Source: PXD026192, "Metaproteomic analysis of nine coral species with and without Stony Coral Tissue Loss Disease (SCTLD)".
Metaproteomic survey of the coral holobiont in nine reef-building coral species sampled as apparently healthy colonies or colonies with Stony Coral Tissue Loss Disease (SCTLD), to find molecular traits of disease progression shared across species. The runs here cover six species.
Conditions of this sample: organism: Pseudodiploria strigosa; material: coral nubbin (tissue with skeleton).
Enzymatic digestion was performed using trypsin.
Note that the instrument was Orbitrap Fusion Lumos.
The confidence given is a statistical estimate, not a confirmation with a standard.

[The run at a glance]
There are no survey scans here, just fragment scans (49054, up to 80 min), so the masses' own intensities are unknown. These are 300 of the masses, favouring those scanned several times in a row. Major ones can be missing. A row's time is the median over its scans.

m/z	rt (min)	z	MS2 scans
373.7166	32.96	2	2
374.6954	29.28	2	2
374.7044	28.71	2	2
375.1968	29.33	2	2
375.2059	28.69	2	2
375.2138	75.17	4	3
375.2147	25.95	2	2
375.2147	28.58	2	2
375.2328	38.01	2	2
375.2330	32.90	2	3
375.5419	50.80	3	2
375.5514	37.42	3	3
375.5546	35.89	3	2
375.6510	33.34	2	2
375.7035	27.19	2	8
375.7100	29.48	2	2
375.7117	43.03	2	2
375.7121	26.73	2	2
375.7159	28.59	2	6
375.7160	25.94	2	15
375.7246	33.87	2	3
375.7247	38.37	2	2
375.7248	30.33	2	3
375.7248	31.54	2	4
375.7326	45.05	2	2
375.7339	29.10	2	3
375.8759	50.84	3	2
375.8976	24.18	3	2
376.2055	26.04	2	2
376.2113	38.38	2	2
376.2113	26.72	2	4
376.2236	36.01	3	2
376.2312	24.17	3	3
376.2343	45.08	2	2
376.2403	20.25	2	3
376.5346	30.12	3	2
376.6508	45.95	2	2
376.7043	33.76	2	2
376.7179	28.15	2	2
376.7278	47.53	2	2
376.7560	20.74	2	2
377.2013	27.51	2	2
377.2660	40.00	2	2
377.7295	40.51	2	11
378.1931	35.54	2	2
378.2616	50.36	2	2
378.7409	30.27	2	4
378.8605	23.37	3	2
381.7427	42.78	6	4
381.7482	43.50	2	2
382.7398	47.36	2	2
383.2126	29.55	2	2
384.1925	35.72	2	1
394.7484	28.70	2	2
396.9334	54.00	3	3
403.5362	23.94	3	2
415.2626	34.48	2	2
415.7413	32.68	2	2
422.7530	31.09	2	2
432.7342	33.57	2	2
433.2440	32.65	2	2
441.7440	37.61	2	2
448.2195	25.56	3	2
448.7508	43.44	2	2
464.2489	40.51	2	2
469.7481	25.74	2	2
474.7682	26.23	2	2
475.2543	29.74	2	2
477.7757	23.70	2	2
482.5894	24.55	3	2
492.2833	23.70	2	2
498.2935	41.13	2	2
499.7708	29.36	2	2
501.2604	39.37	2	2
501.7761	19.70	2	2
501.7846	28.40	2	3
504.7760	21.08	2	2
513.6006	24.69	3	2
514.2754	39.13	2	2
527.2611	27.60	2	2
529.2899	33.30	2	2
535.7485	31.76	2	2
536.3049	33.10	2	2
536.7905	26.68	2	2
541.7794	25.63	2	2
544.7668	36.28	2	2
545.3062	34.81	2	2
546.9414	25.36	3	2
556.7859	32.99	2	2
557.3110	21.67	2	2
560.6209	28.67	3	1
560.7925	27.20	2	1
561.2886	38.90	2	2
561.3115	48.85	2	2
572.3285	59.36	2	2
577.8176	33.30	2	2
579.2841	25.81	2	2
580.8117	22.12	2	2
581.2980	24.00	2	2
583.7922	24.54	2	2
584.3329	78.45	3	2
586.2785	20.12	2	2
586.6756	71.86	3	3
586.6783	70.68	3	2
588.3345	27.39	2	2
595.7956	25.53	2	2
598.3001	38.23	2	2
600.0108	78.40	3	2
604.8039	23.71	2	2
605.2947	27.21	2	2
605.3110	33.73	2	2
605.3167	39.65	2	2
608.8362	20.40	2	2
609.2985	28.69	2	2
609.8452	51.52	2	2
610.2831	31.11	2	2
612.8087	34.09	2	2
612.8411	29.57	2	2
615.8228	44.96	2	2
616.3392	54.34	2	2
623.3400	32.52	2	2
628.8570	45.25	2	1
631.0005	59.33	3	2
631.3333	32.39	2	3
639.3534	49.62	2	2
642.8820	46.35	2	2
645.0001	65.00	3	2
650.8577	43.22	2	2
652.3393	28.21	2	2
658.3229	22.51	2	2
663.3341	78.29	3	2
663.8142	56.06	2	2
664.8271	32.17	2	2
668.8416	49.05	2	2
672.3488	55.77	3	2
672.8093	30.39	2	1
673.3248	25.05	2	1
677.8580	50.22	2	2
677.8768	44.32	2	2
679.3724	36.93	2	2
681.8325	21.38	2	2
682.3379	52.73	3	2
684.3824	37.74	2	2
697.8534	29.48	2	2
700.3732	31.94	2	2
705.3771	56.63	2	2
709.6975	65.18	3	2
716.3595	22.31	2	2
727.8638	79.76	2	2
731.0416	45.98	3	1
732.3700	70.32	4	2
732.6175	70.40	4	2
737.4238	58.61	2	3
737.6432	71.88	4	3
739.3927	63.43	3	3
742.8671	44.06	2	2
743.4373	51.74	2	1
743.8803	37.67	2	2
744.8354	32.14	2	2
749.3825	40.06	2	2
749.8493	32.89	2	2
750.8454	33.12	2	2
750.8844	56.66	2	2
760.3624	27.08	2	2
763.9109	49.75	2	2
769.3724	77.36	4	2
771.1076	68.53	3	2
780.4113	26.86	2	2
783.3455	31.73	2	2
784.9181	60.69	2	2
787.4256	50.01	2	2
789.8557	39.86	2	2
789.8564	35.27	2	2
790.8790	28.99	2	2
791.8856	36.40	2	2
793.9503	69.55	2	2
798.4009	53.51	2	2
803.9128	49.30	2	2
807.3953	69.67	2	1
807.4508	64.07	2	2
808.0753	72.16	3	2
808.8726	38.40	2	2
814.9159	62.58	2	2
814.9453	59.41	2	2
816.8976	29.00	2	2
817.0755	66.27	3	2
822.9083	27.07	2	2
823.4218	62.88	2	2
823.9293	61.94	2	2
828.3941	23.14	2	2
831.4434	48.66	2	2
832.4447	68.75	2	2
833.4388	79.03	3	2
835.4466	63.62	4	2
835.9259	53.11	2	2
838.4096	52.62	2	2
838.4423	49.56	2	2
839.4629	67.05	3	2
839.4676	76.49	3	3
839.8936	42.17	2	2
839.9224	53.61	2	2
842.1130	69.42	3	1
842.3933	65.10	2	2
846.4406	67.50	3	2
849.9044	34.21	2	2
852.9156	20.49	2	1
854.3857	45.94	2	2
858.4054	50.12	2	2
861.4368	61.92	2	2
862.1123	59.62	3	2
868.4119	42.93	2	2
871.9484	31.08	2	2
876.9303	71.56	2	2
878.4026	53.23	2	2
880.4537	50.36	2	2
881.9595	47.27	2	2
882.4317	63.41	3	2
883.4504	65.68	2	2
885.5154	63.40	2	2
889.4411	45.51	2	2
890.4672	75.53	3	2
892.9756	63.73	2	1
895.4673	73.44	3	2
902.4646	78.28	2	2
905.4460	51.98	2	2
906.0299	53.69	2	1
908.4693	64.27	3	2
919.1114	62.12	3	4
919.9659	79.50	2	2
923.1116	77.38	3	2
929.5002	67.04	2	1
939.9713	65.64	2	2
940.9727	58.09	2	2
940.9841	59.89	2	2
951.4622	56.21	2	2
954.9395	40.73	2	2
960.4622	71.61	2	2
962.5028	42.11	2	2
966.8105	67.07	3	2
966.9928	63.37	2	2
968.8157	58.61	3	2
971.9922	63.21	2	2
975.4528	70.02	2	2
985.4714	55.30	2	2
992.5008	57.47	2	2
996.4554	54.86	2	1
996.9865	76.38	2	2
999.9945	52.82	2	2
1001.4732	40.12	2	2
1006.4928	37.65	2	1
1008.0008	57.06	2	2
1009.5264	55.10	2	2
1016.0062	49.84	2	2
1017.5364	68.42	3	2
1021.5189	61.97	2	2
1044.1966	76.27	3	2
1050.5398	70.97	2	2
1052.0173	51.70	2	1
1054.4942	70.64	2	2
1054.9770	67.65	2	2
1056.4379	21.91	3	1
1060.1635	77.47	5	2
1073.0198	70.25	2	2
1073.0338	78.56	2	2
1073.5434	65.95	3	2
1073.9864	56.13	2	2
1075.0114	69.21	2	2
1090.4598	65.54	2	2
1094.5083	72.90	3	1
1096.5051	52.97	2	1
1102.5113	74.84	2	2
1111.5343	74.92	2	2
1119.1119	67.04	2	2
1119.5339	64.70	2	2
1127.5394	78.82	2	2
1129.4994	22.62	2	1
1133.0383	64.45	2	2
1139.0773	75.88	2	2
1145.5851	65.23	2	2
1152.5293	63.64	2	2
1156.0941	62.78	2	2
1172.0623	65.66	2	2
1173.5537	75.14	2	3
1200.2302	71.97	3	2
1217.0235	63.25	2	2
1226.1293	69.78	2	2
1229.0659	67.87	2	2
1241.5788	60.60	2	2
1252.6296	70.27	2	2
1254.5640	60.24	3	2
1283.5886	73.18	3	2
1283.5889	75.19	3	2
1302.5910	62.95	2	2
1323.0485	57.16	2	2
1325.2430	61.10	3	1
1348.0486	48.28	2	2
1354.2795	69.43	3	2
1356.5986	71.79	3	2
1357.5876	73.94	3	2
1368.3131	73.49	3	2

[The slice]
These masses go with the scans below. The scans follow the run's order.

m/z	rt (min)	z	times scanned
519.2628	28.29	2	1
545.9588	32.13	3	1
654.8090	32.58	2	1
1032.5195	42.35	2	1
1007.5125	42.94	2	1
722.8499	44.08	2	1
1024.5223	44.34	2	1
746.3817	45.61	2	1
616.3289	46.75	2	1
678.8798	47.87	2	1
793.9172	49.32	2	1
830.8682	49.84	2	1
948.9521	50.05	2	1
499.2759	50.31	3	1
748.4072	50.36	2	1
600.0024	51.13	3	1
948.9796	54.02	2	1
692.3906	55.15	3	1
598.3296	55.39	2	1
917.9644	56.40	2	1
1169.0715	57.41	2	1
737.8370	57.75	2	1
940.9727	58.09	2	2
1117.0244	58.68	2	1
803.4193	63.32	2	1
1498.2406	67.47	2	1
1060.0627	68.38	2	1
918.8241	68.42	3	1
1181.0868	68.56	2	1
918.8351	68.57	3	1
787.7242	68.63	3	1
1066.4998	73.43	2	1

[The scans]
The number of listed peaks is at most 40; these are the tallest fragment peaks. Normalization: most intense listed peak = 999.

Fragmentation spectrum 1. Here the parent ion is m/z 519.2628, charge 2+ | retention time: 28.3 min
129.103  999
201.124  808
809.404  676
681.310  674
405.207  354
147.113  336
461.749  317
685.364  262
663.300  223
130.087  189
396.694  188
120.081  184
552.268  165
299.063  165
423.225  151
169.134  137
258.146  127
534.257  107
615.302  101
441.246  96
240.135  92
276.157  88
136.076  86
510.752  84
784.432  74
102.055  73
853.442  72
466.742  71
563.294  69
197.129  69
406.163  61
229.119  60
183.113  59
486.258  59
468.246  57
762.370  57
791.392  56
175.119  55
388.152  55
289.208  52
Peptide candidates:
1) KIDEFEEK [70%]
Matched peaks: E immonium at 102.055, F immonium at 120.081, y1-H2O at 129.103, y1-NH3 at 130.087, y1 at 147.113, y2-H2O at 258.146, y2 at 276.157, internal-EFE-H2O at 388.152, internal-EFE at 406.163, b4-H2O at 468.246, b4 at 486.258, precursor-NH3²⁺ at 510.752, y4-H2O at 534.257, y4 at 552.268, y5-H2O at 663.300, y5 at 681.310, b6 at 762.370

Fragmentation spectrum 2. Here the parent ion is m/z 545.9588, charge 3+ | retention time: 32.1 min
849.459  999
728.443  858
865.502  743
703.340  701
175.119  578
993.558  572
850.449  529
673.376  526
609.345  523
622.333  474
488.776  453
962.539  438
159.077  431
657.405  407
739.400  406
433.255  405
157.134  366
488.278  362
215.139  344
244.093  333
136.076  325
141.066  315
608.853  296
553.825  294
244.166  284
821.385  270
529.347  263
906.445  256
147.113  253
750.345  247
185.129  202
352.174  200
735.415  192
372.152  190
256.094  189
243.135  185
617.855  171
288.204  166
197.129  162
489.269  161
Peptide candidates:
1) GTDQQIQHAQQLIR [99%]
Matched peaks: b2-H2O at 141.066, b2 at 159.077, y1 at 175.119, internal-DQ at 244.093, b3-H2O at 256.094, y2 at 288.204, internal-DQQ at 372.152, y7²⁺ at 433.255, y4 at 529.347, y9²⁺ at 553.825, y10-NH3²⁺ at 609.345, y10²⁺ at 617.855, y5 at 657.405, y11-NH3²⁺ at 673.376, y6 at 728.443, y12²⁺ at 739.400, y7 at 865.502, y8 at 993.558

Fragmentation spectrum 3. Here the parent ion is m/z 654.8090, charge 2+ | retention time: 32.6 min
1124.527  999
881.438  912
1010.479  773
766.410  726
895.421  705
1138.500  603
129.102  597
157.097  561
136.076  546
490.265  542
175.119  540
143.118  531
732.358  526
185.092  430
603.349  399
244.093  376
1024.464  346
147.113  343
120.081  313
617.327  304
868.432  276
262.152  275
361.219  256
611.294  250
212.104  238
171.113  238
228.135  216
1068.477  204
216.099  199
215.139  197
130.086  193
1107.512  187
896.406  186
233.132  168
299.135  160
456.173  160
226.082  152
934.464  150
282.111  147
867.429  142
Peptide candidates:
1) AVNEYDEALER [98%]
Matched peaks: Y immonium at 136.076, a2 at 143.118, b2 at 171.113, y1 at 175.119, y5 at 617.327, y6 at 732.358, y7 at 895.421, y8 at 1024.464, y9 at 1138.500

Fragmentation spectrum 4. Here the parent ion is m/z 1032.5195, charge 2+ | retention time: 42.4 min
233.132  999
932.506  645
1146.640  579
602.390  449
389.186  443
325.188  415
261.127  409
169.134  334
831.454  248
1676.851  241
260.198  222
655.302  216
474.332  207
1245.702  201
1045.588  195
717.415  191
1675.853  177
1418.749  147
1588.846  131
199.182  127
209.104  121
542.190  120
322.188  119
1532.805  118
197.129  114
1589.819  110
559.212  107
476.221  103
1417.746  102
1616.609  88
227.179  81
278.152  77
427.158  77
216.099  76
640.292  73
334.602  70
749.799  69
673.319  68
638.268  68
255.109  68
Peptide candidates:
1) M(ox)IQSGNGDVTITNDGATILK [99%]
Matched peaks: b2-CH4SO at 197.129, internal-QS at 216.099, a2 at 233.132, y2 at 260.198, b2 at 261.127, b3-CH4SO at 325.188, b3 at 389.186, y4 at 474.332, b4 at 476.221, y6 at 602.390, y7 at 717.415, y8 at 831.454, y9 at 932.506, y10 at 1045.588, y11 at 1146.640, y12 at 1245.702, y14 at 1417.746, y14 13C at 1418.749, y17 at 1675.853, y17 13C at 1676.851

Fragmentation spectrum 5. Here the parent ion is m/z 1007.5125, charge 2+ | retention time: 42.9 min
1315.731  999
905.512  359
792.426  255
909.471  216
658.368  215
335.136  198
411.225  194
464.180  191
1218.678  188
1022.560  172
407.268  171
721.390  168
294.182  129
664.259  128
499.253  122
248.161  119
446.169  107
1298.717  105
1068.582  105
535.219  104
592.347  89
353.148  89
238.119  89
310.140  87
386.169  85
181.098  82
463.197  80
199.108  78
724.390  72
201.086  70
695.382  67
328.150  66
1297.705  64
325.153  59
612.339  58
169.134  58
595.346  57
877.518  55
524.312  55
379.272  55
Peptide candidates:
1) AENGPTEPPVIGQEAIYTK [99%]
Matched peaks: internal-PT-H2O at 181.098, internal-PT at 199.108, b2 at 201.086, y2 at 248.161, internal-PPV at 294.182, internal-PTE-H2O at 310.140, internal-PTE at 328.150, internal-GQEA at 386.169, internal-PPVI at 407.268, y3 at 411.225, y4 at 524.312, internal-PPVIGQ at 592.347, y5 at 595.346, y12²⁺ at 658.368, y6 at 724.390, y8 at 909.471, y9 at 1022.560, y11 at 1218.678, y12 at 1315.731

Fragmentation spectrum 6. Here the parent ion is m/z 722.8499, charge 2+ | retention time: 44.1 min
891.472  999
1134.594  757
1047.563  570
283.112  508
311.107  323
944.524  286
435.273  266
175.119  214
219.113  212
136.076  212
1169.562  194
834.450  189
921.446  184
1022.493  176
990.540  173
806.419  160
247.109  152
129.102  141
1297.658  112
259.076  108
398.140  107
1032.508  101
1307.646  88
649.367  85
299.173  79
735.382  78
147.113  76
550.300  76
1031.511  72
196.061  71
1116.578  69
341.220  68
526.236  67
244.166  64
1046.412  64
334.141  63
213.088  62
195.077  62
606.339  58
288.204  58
Peptide candidates:
1) M(ox)YSGVGGQVDFIR [99%]
Matched peaks: Y immonium at 136.076, y1 at 175.119, b2-CH4SO at 247.109, a2 at 283.112, y2 at 288.204, b2 at 311.107, b3-CH4SO at 334.141, b3 at 398.140, y3 at 435.273, y4 at 550.300, y5 at 649.367, y7 at 834.450, y8 at 891.472, y9 at 990.540, y10 at 1047.563, y11-H2O at 1116.578, y11 at 1134.594, y12 at 1297.658

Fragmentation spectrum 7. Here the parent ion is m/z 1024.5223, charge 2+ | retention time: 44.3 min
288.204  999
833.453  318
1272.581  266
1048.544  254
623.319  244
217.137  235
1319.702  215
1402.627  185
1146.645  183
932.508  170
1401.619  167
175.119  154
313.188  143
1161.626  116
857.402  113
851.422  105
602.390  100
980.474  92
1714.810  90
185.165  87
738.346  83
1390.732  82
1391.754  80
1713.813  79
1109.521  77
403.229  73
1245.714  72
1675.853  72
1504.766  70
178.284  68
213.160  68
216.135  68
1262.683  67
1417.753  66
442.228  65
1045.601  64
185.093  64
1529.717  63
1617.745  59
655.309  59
Relative to scan 4, the neutral mass is about 15.99 Da lighter. Recurring here: that scan's y6, y9, y10, y11, y12, y14 and y17.
Peptide candidates:
1) MIQSGNGDVTITNDGATILK [90%]
Matched peaks: a2 at 217.137, y6 at 602.390, y9 at 932.508, y10 at 1045.601, y11 at 1146.645, y12 at 1245.714, y14 at 1417.753, y17 at 1675.853

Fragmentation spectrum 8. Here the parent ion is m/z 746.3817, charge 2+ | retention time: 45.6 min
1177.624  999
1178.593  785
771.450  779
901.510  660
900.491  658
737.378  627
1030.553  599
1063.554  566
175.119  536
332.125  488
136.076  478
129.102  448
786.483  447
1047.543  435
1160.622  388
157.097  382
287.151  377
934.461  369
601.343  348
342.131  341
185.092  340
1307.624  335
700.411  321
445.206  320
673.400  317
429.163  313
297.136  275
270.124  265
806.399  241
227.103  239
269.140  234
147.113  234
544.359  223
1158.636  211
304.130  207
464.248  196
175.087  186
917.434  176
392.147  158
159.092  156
Peptide candidates:
1) GAWGGGFVWSAAIGR [45%]
Matched peaks: W immonium at 159.092, y1 at 175.119, a3 at 287.151, b3-H2O at 297.136, precursor-H2O²⁺ at 737.378, y10 at 1063.554, y12 at 1177.624

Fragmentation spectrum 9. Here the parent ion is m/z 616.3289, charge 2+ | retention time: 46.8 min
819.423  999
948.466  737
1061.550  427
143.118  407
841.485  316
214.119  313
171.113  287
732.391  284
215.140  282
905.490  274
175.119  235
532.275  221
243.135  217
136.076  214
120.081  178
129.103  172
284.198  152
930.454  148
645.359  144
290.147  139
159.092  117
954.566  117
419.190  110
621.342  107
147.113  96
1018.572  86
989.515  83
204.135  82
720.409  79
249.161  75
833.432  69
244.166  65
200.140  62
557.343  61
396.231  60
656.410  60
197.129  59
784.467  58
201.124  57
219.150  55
Peptide candidates:
1) GILESSLLEDR [99%]
Matched peaks: a2 at 143.118, b2 at 171.113, y1 at 175.119, internal-SL at 201.124, internal-LE-CO at 215.140, internal-LE at 243.135, b3 at 284.198, y2 at 290.147, y3 at 419.190, y4 at 532.275, y5 at 645.359, y6 at 732.391, y7 at 819.423, y8-H2O at 930.454, y8 at 948.466, y9 at 1061.550

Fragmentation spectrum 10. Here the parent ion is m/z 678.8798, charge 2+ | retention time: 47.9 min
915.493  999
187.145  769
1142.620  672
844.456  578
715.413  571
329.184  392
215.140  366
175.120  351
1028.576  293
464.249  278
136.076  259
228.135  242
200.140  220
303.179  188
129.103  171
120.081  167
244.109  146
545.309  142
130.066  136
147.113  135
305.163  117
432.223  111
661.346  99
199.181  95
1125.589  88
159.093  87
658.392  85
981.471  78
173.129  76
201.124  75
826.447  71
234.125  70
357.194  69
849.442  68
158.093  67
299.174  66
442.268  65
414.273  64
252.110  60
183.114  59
Peptide candidates:
1) TINLAEGLIEQR [99%]
Matched peaks: y1-NH3 at 158.093, y1 at 175.120, a2 at 187.145, internal-IN-CO at 200.140, b2 at 215.140, internal-IN at 228.135, internal-NLA at 299.174, y2 at 303.179, b3 at 329.184, a4 at 414.273, y3 at 432.223, b4 at 442.268, y4 at 545.309, y5 at 658.392, y6 at 715.413, y7-H2O at 826.447, y7 at 844.456, y8 at 915.493, y9 at 1028.576, y10-NH3 at 1125.589, y10 at 1142.620

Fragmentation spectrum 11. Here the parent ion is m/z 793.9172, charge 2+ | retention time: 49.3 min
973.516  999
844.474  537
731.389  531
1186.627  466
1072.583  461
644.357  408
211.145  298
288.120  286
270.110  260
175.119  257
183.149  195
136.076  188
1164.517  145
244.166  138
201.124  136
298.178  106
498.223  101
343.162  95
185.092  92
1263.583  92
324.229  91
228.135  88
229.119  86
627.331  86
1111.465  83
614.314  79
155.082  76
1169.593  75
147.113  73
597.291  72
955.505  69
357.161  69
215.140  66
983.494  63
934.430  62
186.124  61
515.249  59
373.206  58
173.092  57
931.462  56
Peptide candidates:
1) LPLVTEFNDENAPK [75%]
Matched peaks: y1 at 147.113, a2 at 183.149, b2 at 211.145, y2 at 244.166, y3-NH3 at 298.178, b3 at 324.229, y8 at 934.430, y10 at 1164.517, y11 at 1263.583

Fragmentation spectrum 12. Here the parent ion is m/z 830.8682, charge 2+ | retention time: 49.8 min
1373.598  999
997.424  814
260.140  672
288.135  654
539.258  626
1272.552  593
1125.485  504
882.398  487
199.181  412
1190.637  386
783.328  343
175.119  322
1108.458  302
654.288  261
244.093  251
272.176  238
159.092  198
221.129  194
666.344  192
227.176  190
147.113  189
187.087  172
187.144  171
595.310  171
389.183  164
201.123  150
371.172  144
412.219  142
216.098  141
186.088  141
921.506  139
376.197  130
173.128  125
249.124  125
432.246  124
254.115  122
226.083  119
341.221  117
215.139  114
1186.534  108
Peptide candidates:
1) TWTFQDVEDYSNR [99%]
Matched peaks: W immonium at 159.092, y1 at 175.119, internal-QD-CO at 216.098, internal-TF-CO at 221.129, internal-QD at 244.093, internal-TF at 249.124, a2 at 260.140, b2 at 288.135, b3-H2O at 371.172, y3 at 376.197, b3 at 389.183, y4 at 539.258, y5 at 654.288, y6 at 783.328, y7 at 882.398, y8 at 997.424, y9-NH3 at 1108.458, y9 at 1125.485, y10 at 1272.552, y11 at 1373.598

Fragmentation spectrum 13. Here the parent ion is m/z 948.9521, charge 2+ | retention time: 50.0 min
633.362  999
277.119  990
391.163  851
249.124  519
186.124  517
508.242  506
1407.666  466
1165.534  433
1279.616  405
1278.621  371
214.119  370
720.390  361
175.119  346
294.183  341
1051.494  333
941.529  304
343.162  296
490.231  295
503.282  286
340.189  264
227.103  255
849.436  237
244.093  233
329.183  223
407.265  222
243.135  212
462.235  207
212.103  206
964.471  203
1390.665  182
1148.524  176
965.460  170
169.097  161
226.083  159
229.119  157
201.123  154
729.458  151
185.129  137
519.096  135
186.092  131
Peptide candidates:
1) FENVELNSDESPELFK [99%]
Matched peaks: internal-NV-CO at 186.124, internal-VE-CO at 201.123, internal-NV at 214.119, internal-EN-H2O at 226.083, internal-PE at 227.103, internal-VE at 229.119, internal-EL at 243.135, internal-EN at 244.093, a2 at 249.124, b2 at 277.119, y2 at 294.183, internal-PEL at 340.189, internal-ENV at 343.162, b3 at 391.163, y3 at 407.265, a4 at 462.235, b4 at 490.231, y5 at 633.362, y6 at 720.390, y7 at 849.436, y8 at 964.471, y9 at 1051.494, y10-NH3 at 1148.524, y10 at 1165.534, y11 at 1278.621, y11 13C at 1279.616, y12 at 1407.666

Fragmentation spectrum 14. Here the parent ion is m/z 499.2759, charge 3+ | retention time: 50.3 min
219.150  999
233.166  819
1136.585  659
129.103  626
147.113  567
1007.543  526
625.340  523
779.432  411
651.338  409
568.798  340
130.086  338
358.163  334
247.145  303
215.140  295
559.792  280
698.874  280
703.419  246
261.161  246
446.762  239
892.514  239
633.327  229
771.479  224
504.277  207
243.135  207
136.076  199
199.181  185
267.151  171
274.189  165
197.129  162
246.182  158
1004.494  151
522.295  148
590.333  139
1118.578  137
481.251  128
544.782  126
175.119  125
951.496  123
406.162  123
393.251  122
Peptide candidates:
1) VFIEDLKEEFVK [99%]
Matched peaks: y1-H2O at 129.103, y1-NH3 at 130.086, y1 at 147.113, y3²⁺ at 197.129, internal-IE-CO at 215.140, a2 at 219.150, internal-FI-CO at 233.166, internal-IE at 243.135, y2 at 246.182, b2 at 247.145, internal-FI at 261.161, internal-IED at 358.163, y3 at 393.251, internal-EEF at 406.162, y7²⁺ at 446.762, y8²⁺ at 504.277, y4 at 522.295, y9-H2O²⁺ at 559.792, y9²⁺ at 568.798, y10²⁺ at 625.340, y5-H2O at 633.327, y5 at 651.338, y11²⁺ at 698.874, y6 at 779.432, y7 at 892.514, y8 at 1007.543, y9-H2O at 1118.578, y9 at 1136.585

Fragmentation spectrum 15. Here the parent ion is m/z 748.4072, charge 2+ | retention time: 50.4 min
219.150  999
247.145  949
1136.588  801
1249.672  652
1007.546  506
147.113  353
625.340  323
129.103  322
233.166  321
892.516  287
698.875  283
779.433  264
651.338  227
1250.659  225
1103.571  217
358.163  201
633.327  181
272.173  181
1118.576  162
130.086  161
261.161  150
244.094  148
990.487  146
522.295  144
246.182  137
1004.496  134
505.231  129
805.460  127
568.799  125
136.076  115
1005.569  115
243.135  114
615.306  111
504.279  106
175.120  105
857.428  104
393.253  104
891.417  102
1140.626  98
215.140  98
The same neutral mass as scan 14, at another charge and at about the same time. The peaks in common include that scan's y6, y7, y8, y8²⁺, y9, y9²⁺, y10²⁺ and y11²⁺.
Peptide candidates:
1) VFIEDLKEEFVK [99%]
Matched peaks: y1-H2O at 129.103, y1-NH3 at 130.086, y1 at 147.113, internal-IE-CO at 215.140, a2 at 219.150, internal-FI-CO at 233.166, internal-IE at 243.135, y2 at 246.182, b2 at 247.145, internal-FI at 261.161, internal-IED at 358.163, y3 at 393.253, y8²⁺ at 504.279, internal-FIED at 505.231, y4 at 522.295, y9²⁺ at 568.799, y10²⁺ at 625.340, y5-H2O at 633.327, y5 at 651.338, y11²⁺ at 698.875, y6 at 779.433, y7 at 892.516, y8 at 1007.546, b9 at 1103.571, y9-H2O at 1118.576, y9 at 1136.588, y10 at 1249.672

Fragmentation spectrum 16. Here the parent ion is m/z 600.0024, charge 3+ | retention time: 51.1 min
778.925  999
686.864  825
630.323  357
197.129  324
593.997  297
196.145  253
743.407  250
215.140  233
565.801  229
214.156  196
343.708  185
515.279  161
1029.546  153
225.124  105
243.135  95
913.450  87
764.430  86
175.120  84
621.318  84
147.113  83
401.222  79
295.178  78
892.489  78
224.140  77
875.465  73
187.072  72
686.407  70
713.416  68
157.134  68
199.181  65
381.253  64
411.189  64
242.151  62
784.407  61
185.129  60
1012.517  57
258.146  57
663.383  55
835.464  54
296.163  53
Peptide candidates: unidentified

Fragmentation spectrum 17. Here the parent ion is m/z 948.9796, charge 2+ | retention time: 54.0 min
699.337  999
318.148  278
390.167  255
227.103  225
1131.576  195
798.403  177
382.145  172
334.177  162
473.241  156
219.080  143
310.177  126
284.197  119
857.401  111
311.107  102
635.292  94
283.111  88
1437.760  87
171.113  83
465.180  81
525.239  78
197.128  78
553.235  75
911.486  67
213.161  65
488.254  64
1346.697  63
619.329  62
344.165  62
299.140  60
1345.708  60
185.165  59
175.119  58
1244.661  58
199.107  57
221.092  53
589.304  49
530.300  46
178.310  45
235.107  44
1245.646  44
Peptide candidates:
1) VAM(ox)YATIGYIVPEYYK [99%]
Matched peaks: b2 at 171.113, internal-IV-CO at 185.165, internal-VP at 197.128, internal-PE-CO at 199.107, internal-IV at 213.161, internal-AM(ox) at 219.080, internal-GY at 221.092, internal-PE at 227.103, internal-YA at 235.107, internal-M(ox)Y-CO at 283.111, y2 at 310.177, internal-M(ox)Y at 311.107, b3 at 318.148, internal-IGY at 334.177, internal-AM(ox)Y at 382.145, internal-PEY at 390.167, y3 at 473.241, b5-CH4SO at 488.254, internal-PEYY at 553.235, b6-CH4SO at 589.304, b6-H2O at 635.292, y5 at 699.337, y6 at 798.403, y7 at 911.486, y9 at 1131.576, y10 at 1244.661, y11 at 1345.708

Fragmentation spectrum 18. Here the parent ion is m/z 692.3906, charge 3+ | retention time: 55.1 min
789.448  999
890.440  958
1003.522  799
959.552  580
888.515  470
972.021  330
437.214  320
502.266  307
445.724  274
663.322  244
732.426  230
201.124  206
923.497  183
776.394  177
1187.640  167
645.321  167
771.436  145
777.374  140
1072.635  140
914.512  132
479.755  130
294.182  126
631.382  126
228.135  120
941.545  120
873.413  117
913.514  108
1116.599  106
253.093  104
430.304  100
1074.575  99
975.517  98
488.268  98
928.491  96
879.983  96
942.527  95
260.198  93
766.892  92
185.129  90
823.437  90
Peptide candidates:
1) IAHDPELNLLAVGTSNGLLK [99%]
Matched peaks: b2 at 185.129, internal-LN at 228.135, internal-HD at 253.093, y2 at 260.198, y4 at 430.304, b4 at 437.214, b8²⁺ at 445.724, b9²⁺ at 502.266, y6 at 631.382, b6 at 663.322, y7 at 732.426, b7 at 776.394, y8 at 789.448, b16²⁺ at 823.437, b8-NH3 at 873.413, y9 at 888.515, b8 at 890.440, y10-H2O at 941.545, y10-NH3 at 942.527, y10 at 959.552, b9 at 1003.522, y11 at 1072.635, b10 at 1116.599, b11 at 1187.640

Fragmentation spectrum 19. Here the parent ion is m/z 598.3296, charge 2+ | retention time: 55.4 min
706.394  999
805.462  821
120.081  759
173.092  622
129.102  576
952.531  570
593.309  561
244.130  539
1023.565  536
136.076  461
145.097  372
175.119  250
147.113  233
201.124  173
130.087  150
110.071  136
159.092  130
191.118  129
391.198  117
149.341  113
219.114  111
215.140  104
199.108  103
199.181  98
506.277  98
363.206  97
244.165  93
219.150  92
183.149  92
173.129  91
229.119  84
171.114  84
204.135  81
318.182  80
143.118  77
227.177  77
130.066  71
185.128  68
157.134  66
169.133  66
Peptide candidates:
1) TAAFVLSMLSR [50%]
2) TAAFVLAM(ox)LSR [45%]
The fragments do not clearly separate these candidates.
Matched peaks (top candidate): F immonium at 120.081, a2 at 145.097, b2 at 173.092, internal-LS-CO at 173.129, y1 at 175.119, internal-AF-CO at 191.118, internal-LS at 201.124, internal-AF at 219.114, b3 at 244.130, internal-AFV at 318.182, a4 at 363.206, b4 at 391.198, y4 at 506.277, y5 at 593.309, y6 at 706.394, y7 at 805.462, y8 at 952.531, y9 at 1023.565

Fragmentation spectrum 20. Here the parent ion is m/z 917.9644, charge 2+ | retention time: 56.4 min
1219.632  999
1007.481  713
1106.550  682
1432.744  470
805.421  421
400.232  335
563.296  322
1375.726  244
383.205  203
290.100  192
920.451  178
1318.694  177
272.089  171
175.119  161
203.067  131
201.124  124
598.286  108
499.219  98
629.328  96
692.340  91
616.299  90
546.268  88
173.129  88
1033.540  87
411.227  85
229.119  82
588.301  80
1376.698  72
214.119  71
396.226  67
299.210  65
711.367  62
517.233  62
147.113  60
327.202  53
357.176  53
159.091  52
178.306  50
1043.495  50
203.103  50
Peptide candidates:
1) SDSLGGVIVSDLEYPQR [99%]
Matched peaks: internal-SL-CO at 173.129, y1 at 175.119, internal-SL at 201.124, b2 at 203.067, internal-GGV at 214.119, internal-DL at 229.119, b3-H2O at 272.089, b3 at 290.100, internal-LGGV at 327.202, y3-NH3 at 383.205, y3 at 400.232, b6-H2O at 499.219, b6 at 517.233, y4-NH3 at 546.268, y4 at 563.296, a7 at 588.301, b7-H2O at 598.286, b7 at 616.299, y5 at 692.340, b8-H2O at 711.367, y6 at 805.421, y7 at 920.451, y8 at 1007.481, y9 at 1106.550, y10 at 1219.632, y11 at 1318.694, y12 at 1375.726, y13 at 1432.744

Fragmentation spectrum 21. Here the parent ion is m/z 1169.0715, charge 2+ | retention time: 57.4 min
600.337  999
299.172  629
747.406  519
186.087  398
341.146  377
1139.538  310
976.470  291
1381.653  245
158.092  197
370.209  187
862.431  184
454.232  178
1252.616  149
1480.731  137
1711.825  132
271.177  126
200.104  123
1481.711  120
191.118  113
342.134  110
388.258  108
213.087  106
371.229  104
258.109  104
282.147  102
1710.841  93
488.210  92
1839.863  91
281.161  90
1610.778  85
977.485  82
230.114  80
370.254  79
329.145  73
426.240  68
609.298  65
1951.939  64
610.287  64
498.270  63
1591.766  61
Peptide candidates:
1) NALAQETEVELYNDFPDQIK [99%]
Matched peaks: a2 at 158.092, b2 at 186.087, internal-AQ at 200.104, internal-PD at 213.087, internal-QE-CO at 230.114, internal-QE at 258.109, a3 at 271.177, b3-H2O at 281.161, b3-NH3 at 282.147, b3 at 299.172, internal-AQE at 329.145, internal-PDQ at 341.146, b4 at 370.209, y3-NH3 at 371.229, y3 at 388.258, internal-PDQI at 454.232, b5 at 498.270, y5 at 600.337, b6-H2O at 609.298, b6-NH3 at 610.287, y6 at 747.406, y7 at 862.431, y8 at 976.470, y9 at 1139.538, y10 at 1252.616, y11 at 1381.653, y12 at 1480.731, y13-H2O at 1591.766, y14 at 1710.841, y15 at 1839.863

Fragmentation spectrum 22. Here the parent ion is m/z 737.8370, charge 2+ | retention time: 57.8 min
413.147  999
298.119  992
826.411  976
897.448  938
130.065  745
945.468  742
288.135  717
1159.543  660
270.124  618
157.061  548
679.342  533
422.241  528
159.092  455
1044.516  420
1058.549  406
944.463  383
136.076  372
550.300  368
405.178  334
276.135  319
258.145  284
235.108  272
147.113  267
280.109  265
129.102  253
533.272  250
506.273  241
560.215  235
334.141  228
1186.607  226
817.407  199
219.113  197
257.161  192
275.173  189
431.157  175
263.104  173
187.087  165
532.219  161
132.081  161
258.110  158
Peptide candidates:
1) EWDFAFEQFQK [99%]
Matched peaks: y1-H2O at 129.102, y1 at 147.113, W immonium at 159.092, internal-FA at 219.113, internal-DF-CO at 235.108, y2-H2O at 257.161, internal-EQ at 258.110, y2-NH3 at 258.145, internal-DF at 263.104, y2 at 275.173, internal-QF at 276.135, a2 at 288.135, b2-H2O at 298.119, internal-DFA at 334.141, internal-FEQ at 405.178, b3-H2O at 413.147, y3 at 422.241, b3 at 431.157, y4-NH3 at 533.272, y4 at 550.300, b4-H2O at 560.215, y5 at 679.342, y6 at 826.411, y7 at 897.448, y8 at 1044.516, y9 at 1159.543

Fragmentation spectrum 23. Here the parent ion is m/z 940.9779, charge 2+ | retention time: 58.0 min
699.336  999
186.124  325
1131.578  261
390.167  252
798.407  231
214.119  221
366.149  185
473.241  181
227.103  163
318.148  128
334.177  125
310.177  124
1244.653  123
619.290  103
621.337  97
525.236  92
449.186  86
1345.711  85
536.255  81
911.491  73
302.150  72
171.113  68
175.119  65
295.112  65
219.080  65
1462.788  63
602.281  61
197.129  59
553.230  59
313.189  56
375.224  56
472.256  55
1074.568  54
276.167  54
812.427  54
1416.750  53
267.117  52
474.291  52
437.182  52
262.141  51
Against scan 17, this peptide measures about 16.00 Da lighter. Shared peaks include that scan's y2, y3, y5, y6, y7, y9, y10 and y11. Moved by the same mass: that scan's b3 to 302.150.
Peptide candidates:
1) VAMYATIGYIVPEYYK [99%]
Matched peaks: b2 at 171.113, internal-VP at 197.129, internal-PE at 227.103, internal-MY-CO at 267.117, internal-MY at 295.112, b3 at 302.150, y2 at 310.177, internal-IGY at 334.177, internal-AMY at 366.149, internal-PEY at 390.167, y3 at 473.241, b5 at 536.255, internal-PEYY at 553.230, y4 at 602.281, b6-H2O at 619.290, y5 at 699.336, y6 at 798.407, y7 at 911.491, y9 at 1131.578, y10 at 1244.653, y11 at 1345.711, y12 at 1416.750

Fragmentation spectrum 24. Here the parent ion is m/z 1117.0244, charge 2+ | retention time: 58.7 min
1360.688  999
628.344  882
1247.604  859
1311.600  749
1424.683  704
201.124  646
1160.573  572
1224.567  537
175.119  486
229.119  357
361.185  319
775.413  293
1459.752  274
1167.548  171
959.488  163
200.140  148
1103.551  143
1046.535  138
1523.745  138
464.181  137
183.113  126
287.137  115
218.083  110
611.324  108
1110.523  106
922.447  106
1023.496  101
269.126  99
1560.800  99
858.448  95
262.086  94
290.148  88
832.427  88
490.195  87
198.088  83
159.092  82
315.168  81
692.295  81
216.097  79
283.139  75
Peptide candidates: no confident match

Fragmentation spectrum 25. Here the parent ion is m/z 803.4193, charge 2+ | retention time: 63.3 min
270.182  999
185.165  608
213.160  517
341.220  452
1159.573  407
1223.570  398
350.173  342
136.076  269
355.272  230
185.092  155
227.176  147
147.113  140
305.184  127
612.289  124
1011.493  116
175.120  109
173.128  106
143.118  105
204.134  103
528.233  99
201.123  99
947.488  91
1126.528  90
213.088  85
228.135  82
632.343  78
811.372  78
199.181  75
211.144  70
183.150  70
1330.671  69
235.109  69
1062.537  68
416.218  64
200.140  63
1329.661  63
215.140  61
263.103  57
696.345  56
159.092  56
Peptide candidates:
1) LVGLPDSLDM(ox)MLTGK [50%]
2) LVGLPDSLDMM(ox)LTGK [50%]
The fragments leave the site open.
Matched peaks (top candidate): y1 at 147.113, internal-SL-CO at 173.128, internal-LP-CO at 183.150, internal-PD-CO at 185.092, a2 at 185.165, internal-SL at 201.123, y2 at 204.134, internal-LP at 211.144, internal-PD at 213.088, b2 at 213.160, internal-LT at 215.140, b3 at 270.182, y3 at 305.184, internal-PDSLD at 528.233, y11²⁺ at 612.289, y6-CH4SO at 632.343, y6 at 696.345, y7 at 811.372, y9-CH4SO at 947.488, y9 at 1011.493, y10 at 1126.528, y11-CH4SO at 1159.573, y11 at 1223.570

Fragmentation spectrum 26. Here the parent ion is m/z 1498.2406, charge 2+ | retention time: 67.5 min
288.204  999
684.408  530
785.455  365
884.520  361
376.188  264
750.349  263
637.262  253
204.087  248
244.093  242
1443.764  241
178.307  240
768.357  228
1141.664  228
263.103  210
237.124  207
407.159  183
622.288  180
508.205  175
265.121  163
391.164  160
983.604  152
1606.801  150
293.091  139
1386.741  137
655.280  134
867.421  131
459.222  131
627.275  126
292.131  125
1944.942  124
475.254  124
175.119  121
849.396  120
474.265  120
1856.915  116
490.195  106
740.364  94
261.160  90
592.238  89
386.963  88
Peptide candidates:
1) TYQDFLIPSSTYYGGGMSAVVAPIADIR via the M+3 peak [90%]
Matched peaks: y1 at 175.119, a2 at 237.124, internal-QD at 244.093, internal-FL at 261.160, internal-DF at 263.103, b2 at 265.121, y2 at 288.204, internal-YQ at 292.131, internal-DFL at 376.188, internal-QDF at 391.164, internal-YQD at 407.159, y4 at 474.265, b4-H2O at 490.195, b4 at 508.205, a5 at 627.275, b5-H2O at 637.262, b5 at 655.280, y6 at 684.408, a6 at 740.364, b6-H2O at 750.349, b6 at 768.357

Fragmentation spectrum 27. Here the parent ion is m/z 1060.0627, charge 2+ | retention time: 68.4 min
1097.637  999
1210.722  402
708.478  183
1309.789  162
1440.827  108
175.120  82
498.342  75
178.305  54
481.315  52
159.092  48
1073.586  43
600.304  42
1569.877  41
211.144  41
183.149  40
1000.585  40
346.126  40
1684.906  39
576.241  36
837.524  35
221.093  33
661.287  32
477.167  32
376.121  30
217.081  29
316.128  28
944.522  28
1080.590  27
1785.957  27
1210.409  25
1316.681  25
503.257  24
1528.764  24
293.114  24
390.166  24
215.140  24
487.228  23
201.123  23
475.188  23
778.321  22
Peptide candidates:
1) YGITDEMVLPYEPIPIIR [99%]
Matched peaks: y1 at 175.120, internal-LP-CO at 183.149, internal-LP at 211.144, internal-IT at 215.140, internal-TD at 217.081, b2 at 221.093, internal-YE at 293.114, internal-TDE at 346.126, internal-DEM at 376.121, internal-PYE at 390.166, internal-DEMV at 475.188, internal-TDEM at 477.167, y4-NH3 at 481.315, y4 at 498.342, internal-PYEPI at 600.304, b6-H2O at 661.287, y6 at 708.478, y7 at 837.524, y8 at 1000.585, y9 at 1097.637, y10 at 1210.722, y11 at 1309.789, y12 at 1440.827, y13 at 1569.877, y14 at 1684.906, y15 at 1785.957

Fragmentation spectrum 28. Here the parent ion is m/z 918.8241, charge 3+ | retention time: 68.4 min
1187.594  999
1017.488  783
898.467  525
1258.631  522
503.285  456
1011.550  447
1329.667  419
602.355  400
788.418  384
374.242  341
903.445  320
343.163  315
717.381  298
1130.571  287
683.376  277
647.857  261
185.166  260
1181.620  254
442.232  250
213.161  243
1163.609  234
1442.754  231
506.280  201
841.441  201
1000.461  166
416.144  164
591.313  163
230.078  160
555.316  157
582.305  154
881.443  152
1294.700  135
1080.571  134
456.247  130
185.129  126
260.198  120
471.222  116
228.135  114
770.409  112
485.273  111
Peptide candidates:
1) LVNERLIAMAYGQIGMIQSYAQRK via the M+1 peak [40%]
2) LVNERLIAMAYGQ(deam)IGMIQSYAQRK [10%]
3) LVN(deam)ERLIAMAYGQIGMIQSYAQRK [10%]
Either deamidation, or the instrument picked a heavier isotope.
Matched peaks (top candidate): a2 at 185.166, b2 at 213.161, b4 at 456.247, y10-H2O²⁺ at 582.305, y10²⁺ at 591.313, y11²⁺ at 647.857, y10-H2O at 1163.609, y10 at 1181.620, y11 at 1294.700, b13-NH3 at 1442.754

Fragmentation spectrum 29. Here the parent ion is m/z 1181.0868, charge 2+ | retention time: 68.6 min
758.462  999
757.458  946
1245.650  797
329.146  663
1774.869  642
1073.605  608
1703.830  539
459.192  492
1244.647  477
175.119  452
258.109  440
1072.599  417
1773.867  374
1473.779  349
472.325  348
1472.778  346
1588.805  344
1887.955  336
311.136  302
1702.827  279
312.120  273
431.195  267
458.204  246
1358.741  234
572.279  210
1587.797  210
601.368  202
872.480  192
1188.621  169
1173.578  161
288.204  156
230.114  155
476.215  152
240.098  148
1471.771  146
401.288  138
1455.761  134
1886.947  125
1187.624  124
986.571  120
Peptide candidates:
1) QE(me)GFLADDNLGDSLDGVEALIR [55%]
Matched peaks: y1 at 175.119, y2 at 288.204, b3-H2O at 311.136, b3-NH3 at 312.120, b3 at 329.146, y3 at 401.288, b4-H2O at 458.204, b4-NH3 at 459.192, y4 at 472.325, b4 at 476.215, y5 at 601.368, y7 at 757.458, y8 at 872.480, y10 at 1072.599, y11 at 1187.624, y11 13C at 1188.621, y12 at 1244.647, y14 at 1471.771

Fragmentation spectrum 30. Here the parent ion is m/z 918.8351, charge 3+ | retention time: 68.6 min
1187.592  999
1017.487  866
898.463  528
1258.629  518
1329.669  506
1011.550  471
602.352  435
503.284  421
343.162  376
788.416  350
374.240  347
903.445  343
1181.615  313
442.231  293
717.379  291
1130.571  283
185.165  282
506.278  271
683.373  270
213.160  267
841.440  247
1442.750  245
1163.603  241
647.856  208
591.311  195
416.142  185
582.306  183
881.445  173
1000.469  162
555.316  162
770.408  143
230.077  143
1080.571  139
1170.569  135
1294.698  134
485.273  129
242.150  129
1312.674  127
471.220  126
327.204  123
Peptide candidates:
1) LVNERLIAMAYGQIGMIQSYAQRK via the M+1 peak [60%]
Matched peaks: a2 at 185.165, b2 at 213.160, b3 at 327.204, y10-H2O²⁺ at 582.306, y10²⁺ at 591.311, y11²⁺ at 647.856, y10-H2O at 1163.603, y10 at 1181.615, y11 at 1294.698, b13-NH3 at 1442.750

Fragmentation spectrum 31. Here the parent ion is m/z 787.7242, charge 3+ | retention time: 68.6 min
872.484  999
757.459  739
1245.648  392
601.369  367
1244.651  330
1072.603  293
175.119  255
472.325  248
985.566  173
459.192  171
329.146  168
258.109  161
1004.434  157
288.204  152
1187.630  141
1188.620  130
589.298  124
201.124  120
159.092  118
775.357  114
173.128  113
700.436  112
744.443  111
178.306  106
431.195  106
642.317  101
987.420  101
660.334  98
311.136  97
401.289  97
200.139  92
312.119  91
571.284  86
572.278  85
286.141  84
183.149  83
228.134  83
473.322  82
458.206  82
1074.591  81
Peptide candidates:
1) QE(me)GFLADDNLGDSLDGVEALIR [80%]
Matched peaks: internal-SL-CO at 173.128, y1 at 175.119, internal-NL-CO at 200.139, internal-SL at 201.124, internal-NL at 228.134, internal-LGD at 286.141, y2 at 288.204, b3-H2O at 311.136, b3-NH3 at 312.119, b3 at 329.146, y3 at 401.289, b4-H2O at 458.206, b4-NH3 at 459.192, y4 at 472.325, b5-H2O at 571.284, b5-NH3 at 572.278, b5 at 589.298, y5 at 601.369, b6 at 660.334, y6 at 700.436, y7 at 757.459, b7 at 775.357, y8 at 872.484, y9 at 985.566, b9 at 1004.434, y10 at 1072.603, y11 at 1187.630, y12 at 1244.651, y12 13C at 1245.648

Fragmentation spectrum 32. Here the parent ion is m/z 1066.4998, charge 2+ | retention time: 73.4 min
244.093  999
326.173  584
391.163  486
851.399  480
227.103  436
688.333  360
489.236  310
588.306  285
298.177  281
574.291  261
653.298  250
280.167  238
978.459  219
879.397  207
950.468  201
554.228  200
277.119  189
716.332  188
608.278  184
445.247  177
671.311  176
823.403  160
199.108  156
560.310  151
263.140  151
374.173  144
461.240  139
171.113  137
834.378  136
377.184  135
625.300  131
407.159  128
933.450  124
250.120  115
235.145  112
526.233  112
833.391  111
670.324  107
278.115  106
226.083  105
Peptide candidates:
1) DQFPEVYVPTVFENYVAD [40%]
Matched peaks: b2-H2O at 226.083, b2 at 244.093, internal-VPT-H2O at 280.167, internal-VPT at 298.177, internal-PEV at 326.173, internal-FPE at 374.173, internal-NYV at 377.184, b3 at 391.163, internal-ENY at 407.159, internal-PTVF at 445.247, internal-YVPT at 461.240, internal-PEVY at 489.236, internal-FENY at 554.228, internal-PTVFE at 574.291, internal-PEVYV at 588.306, a6 at 688.333, b6 at 716.332, a7 at 851.399, b7 at 879.397, a8 at 950.468, b8 at 978.459

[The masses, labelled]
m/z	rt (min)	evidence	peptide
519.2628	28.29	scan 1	KIDEFEEK (uncertain)
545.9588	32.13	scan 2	GTDQQIQHAQQLIR
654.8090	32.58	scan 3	AVNEYDEALER
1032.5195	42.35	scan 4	M(ox)IQSGNGDVTITNDGATILK
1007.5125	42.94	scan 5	AENGPTEPPVIGQEAIYTK
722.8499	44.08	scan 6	M(ox)YSGVGGQVDFIR
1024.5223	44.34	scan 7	MIQSGNGDVTITNDGATILK
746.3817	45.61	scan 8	GAWGGGFVWSAAIGR (only a guess)
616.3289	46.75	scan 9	GILESSLLEDR
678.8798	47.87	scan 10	TINLAEGLIEQR
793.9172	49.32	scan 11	LPLVTEFNDENAPK (uncertain)
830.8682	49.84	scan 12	TWTFQDVEDYSNR
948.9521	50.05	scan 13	FENVELNSDESPELFK
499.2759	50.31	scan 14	VFIEDLKEEFVK
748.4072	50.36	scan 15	VFIEDLKEEFVK
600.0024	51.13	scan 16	no label
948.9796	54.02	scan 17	VAM(ox)YATIGYIVPEYYK
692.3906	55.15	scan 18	IAHDPELNLLAVGTSNGLLK
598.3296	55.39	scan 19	TAAFVLSMLSR (uncertain)
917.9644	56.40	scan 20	SDSLGGVIVSDLEYPQR
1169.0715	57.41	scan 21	NALAQETEVELYNDFPDQIK
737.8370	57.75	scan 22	EWDFAFEQFQK
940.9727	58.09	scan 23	VAMYATIGYIVPEYYK
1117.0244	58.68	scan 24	no label
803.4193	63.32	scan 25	LVGLPDSLDM(ox)MLTGK (site uncertain)
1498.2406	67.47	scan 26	TYQDFLIPSSTYYGGGMSAVVAPIADIR via the M+3 peak
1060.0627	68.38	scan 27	YGITDEMVLPYEPIPIIR
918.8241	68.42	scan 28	LVNERLIAMAYGQIGMIQSYAQRK via the M+1 peak (only a guess)
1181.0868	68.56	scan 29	QE(me)GFLADDNLGDSLDGVEALIR (uncertain)
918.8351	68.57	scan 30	LVNERLIAMAYGQIGMIQSYAQRK via the M+1 peak (uncertain)
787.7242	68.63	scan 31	QE(me)GFLADDNLGDSLDGVEALIR (uncertain)
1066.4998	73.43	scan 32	DQFPEVYVPTVFENYVAD (only a guess)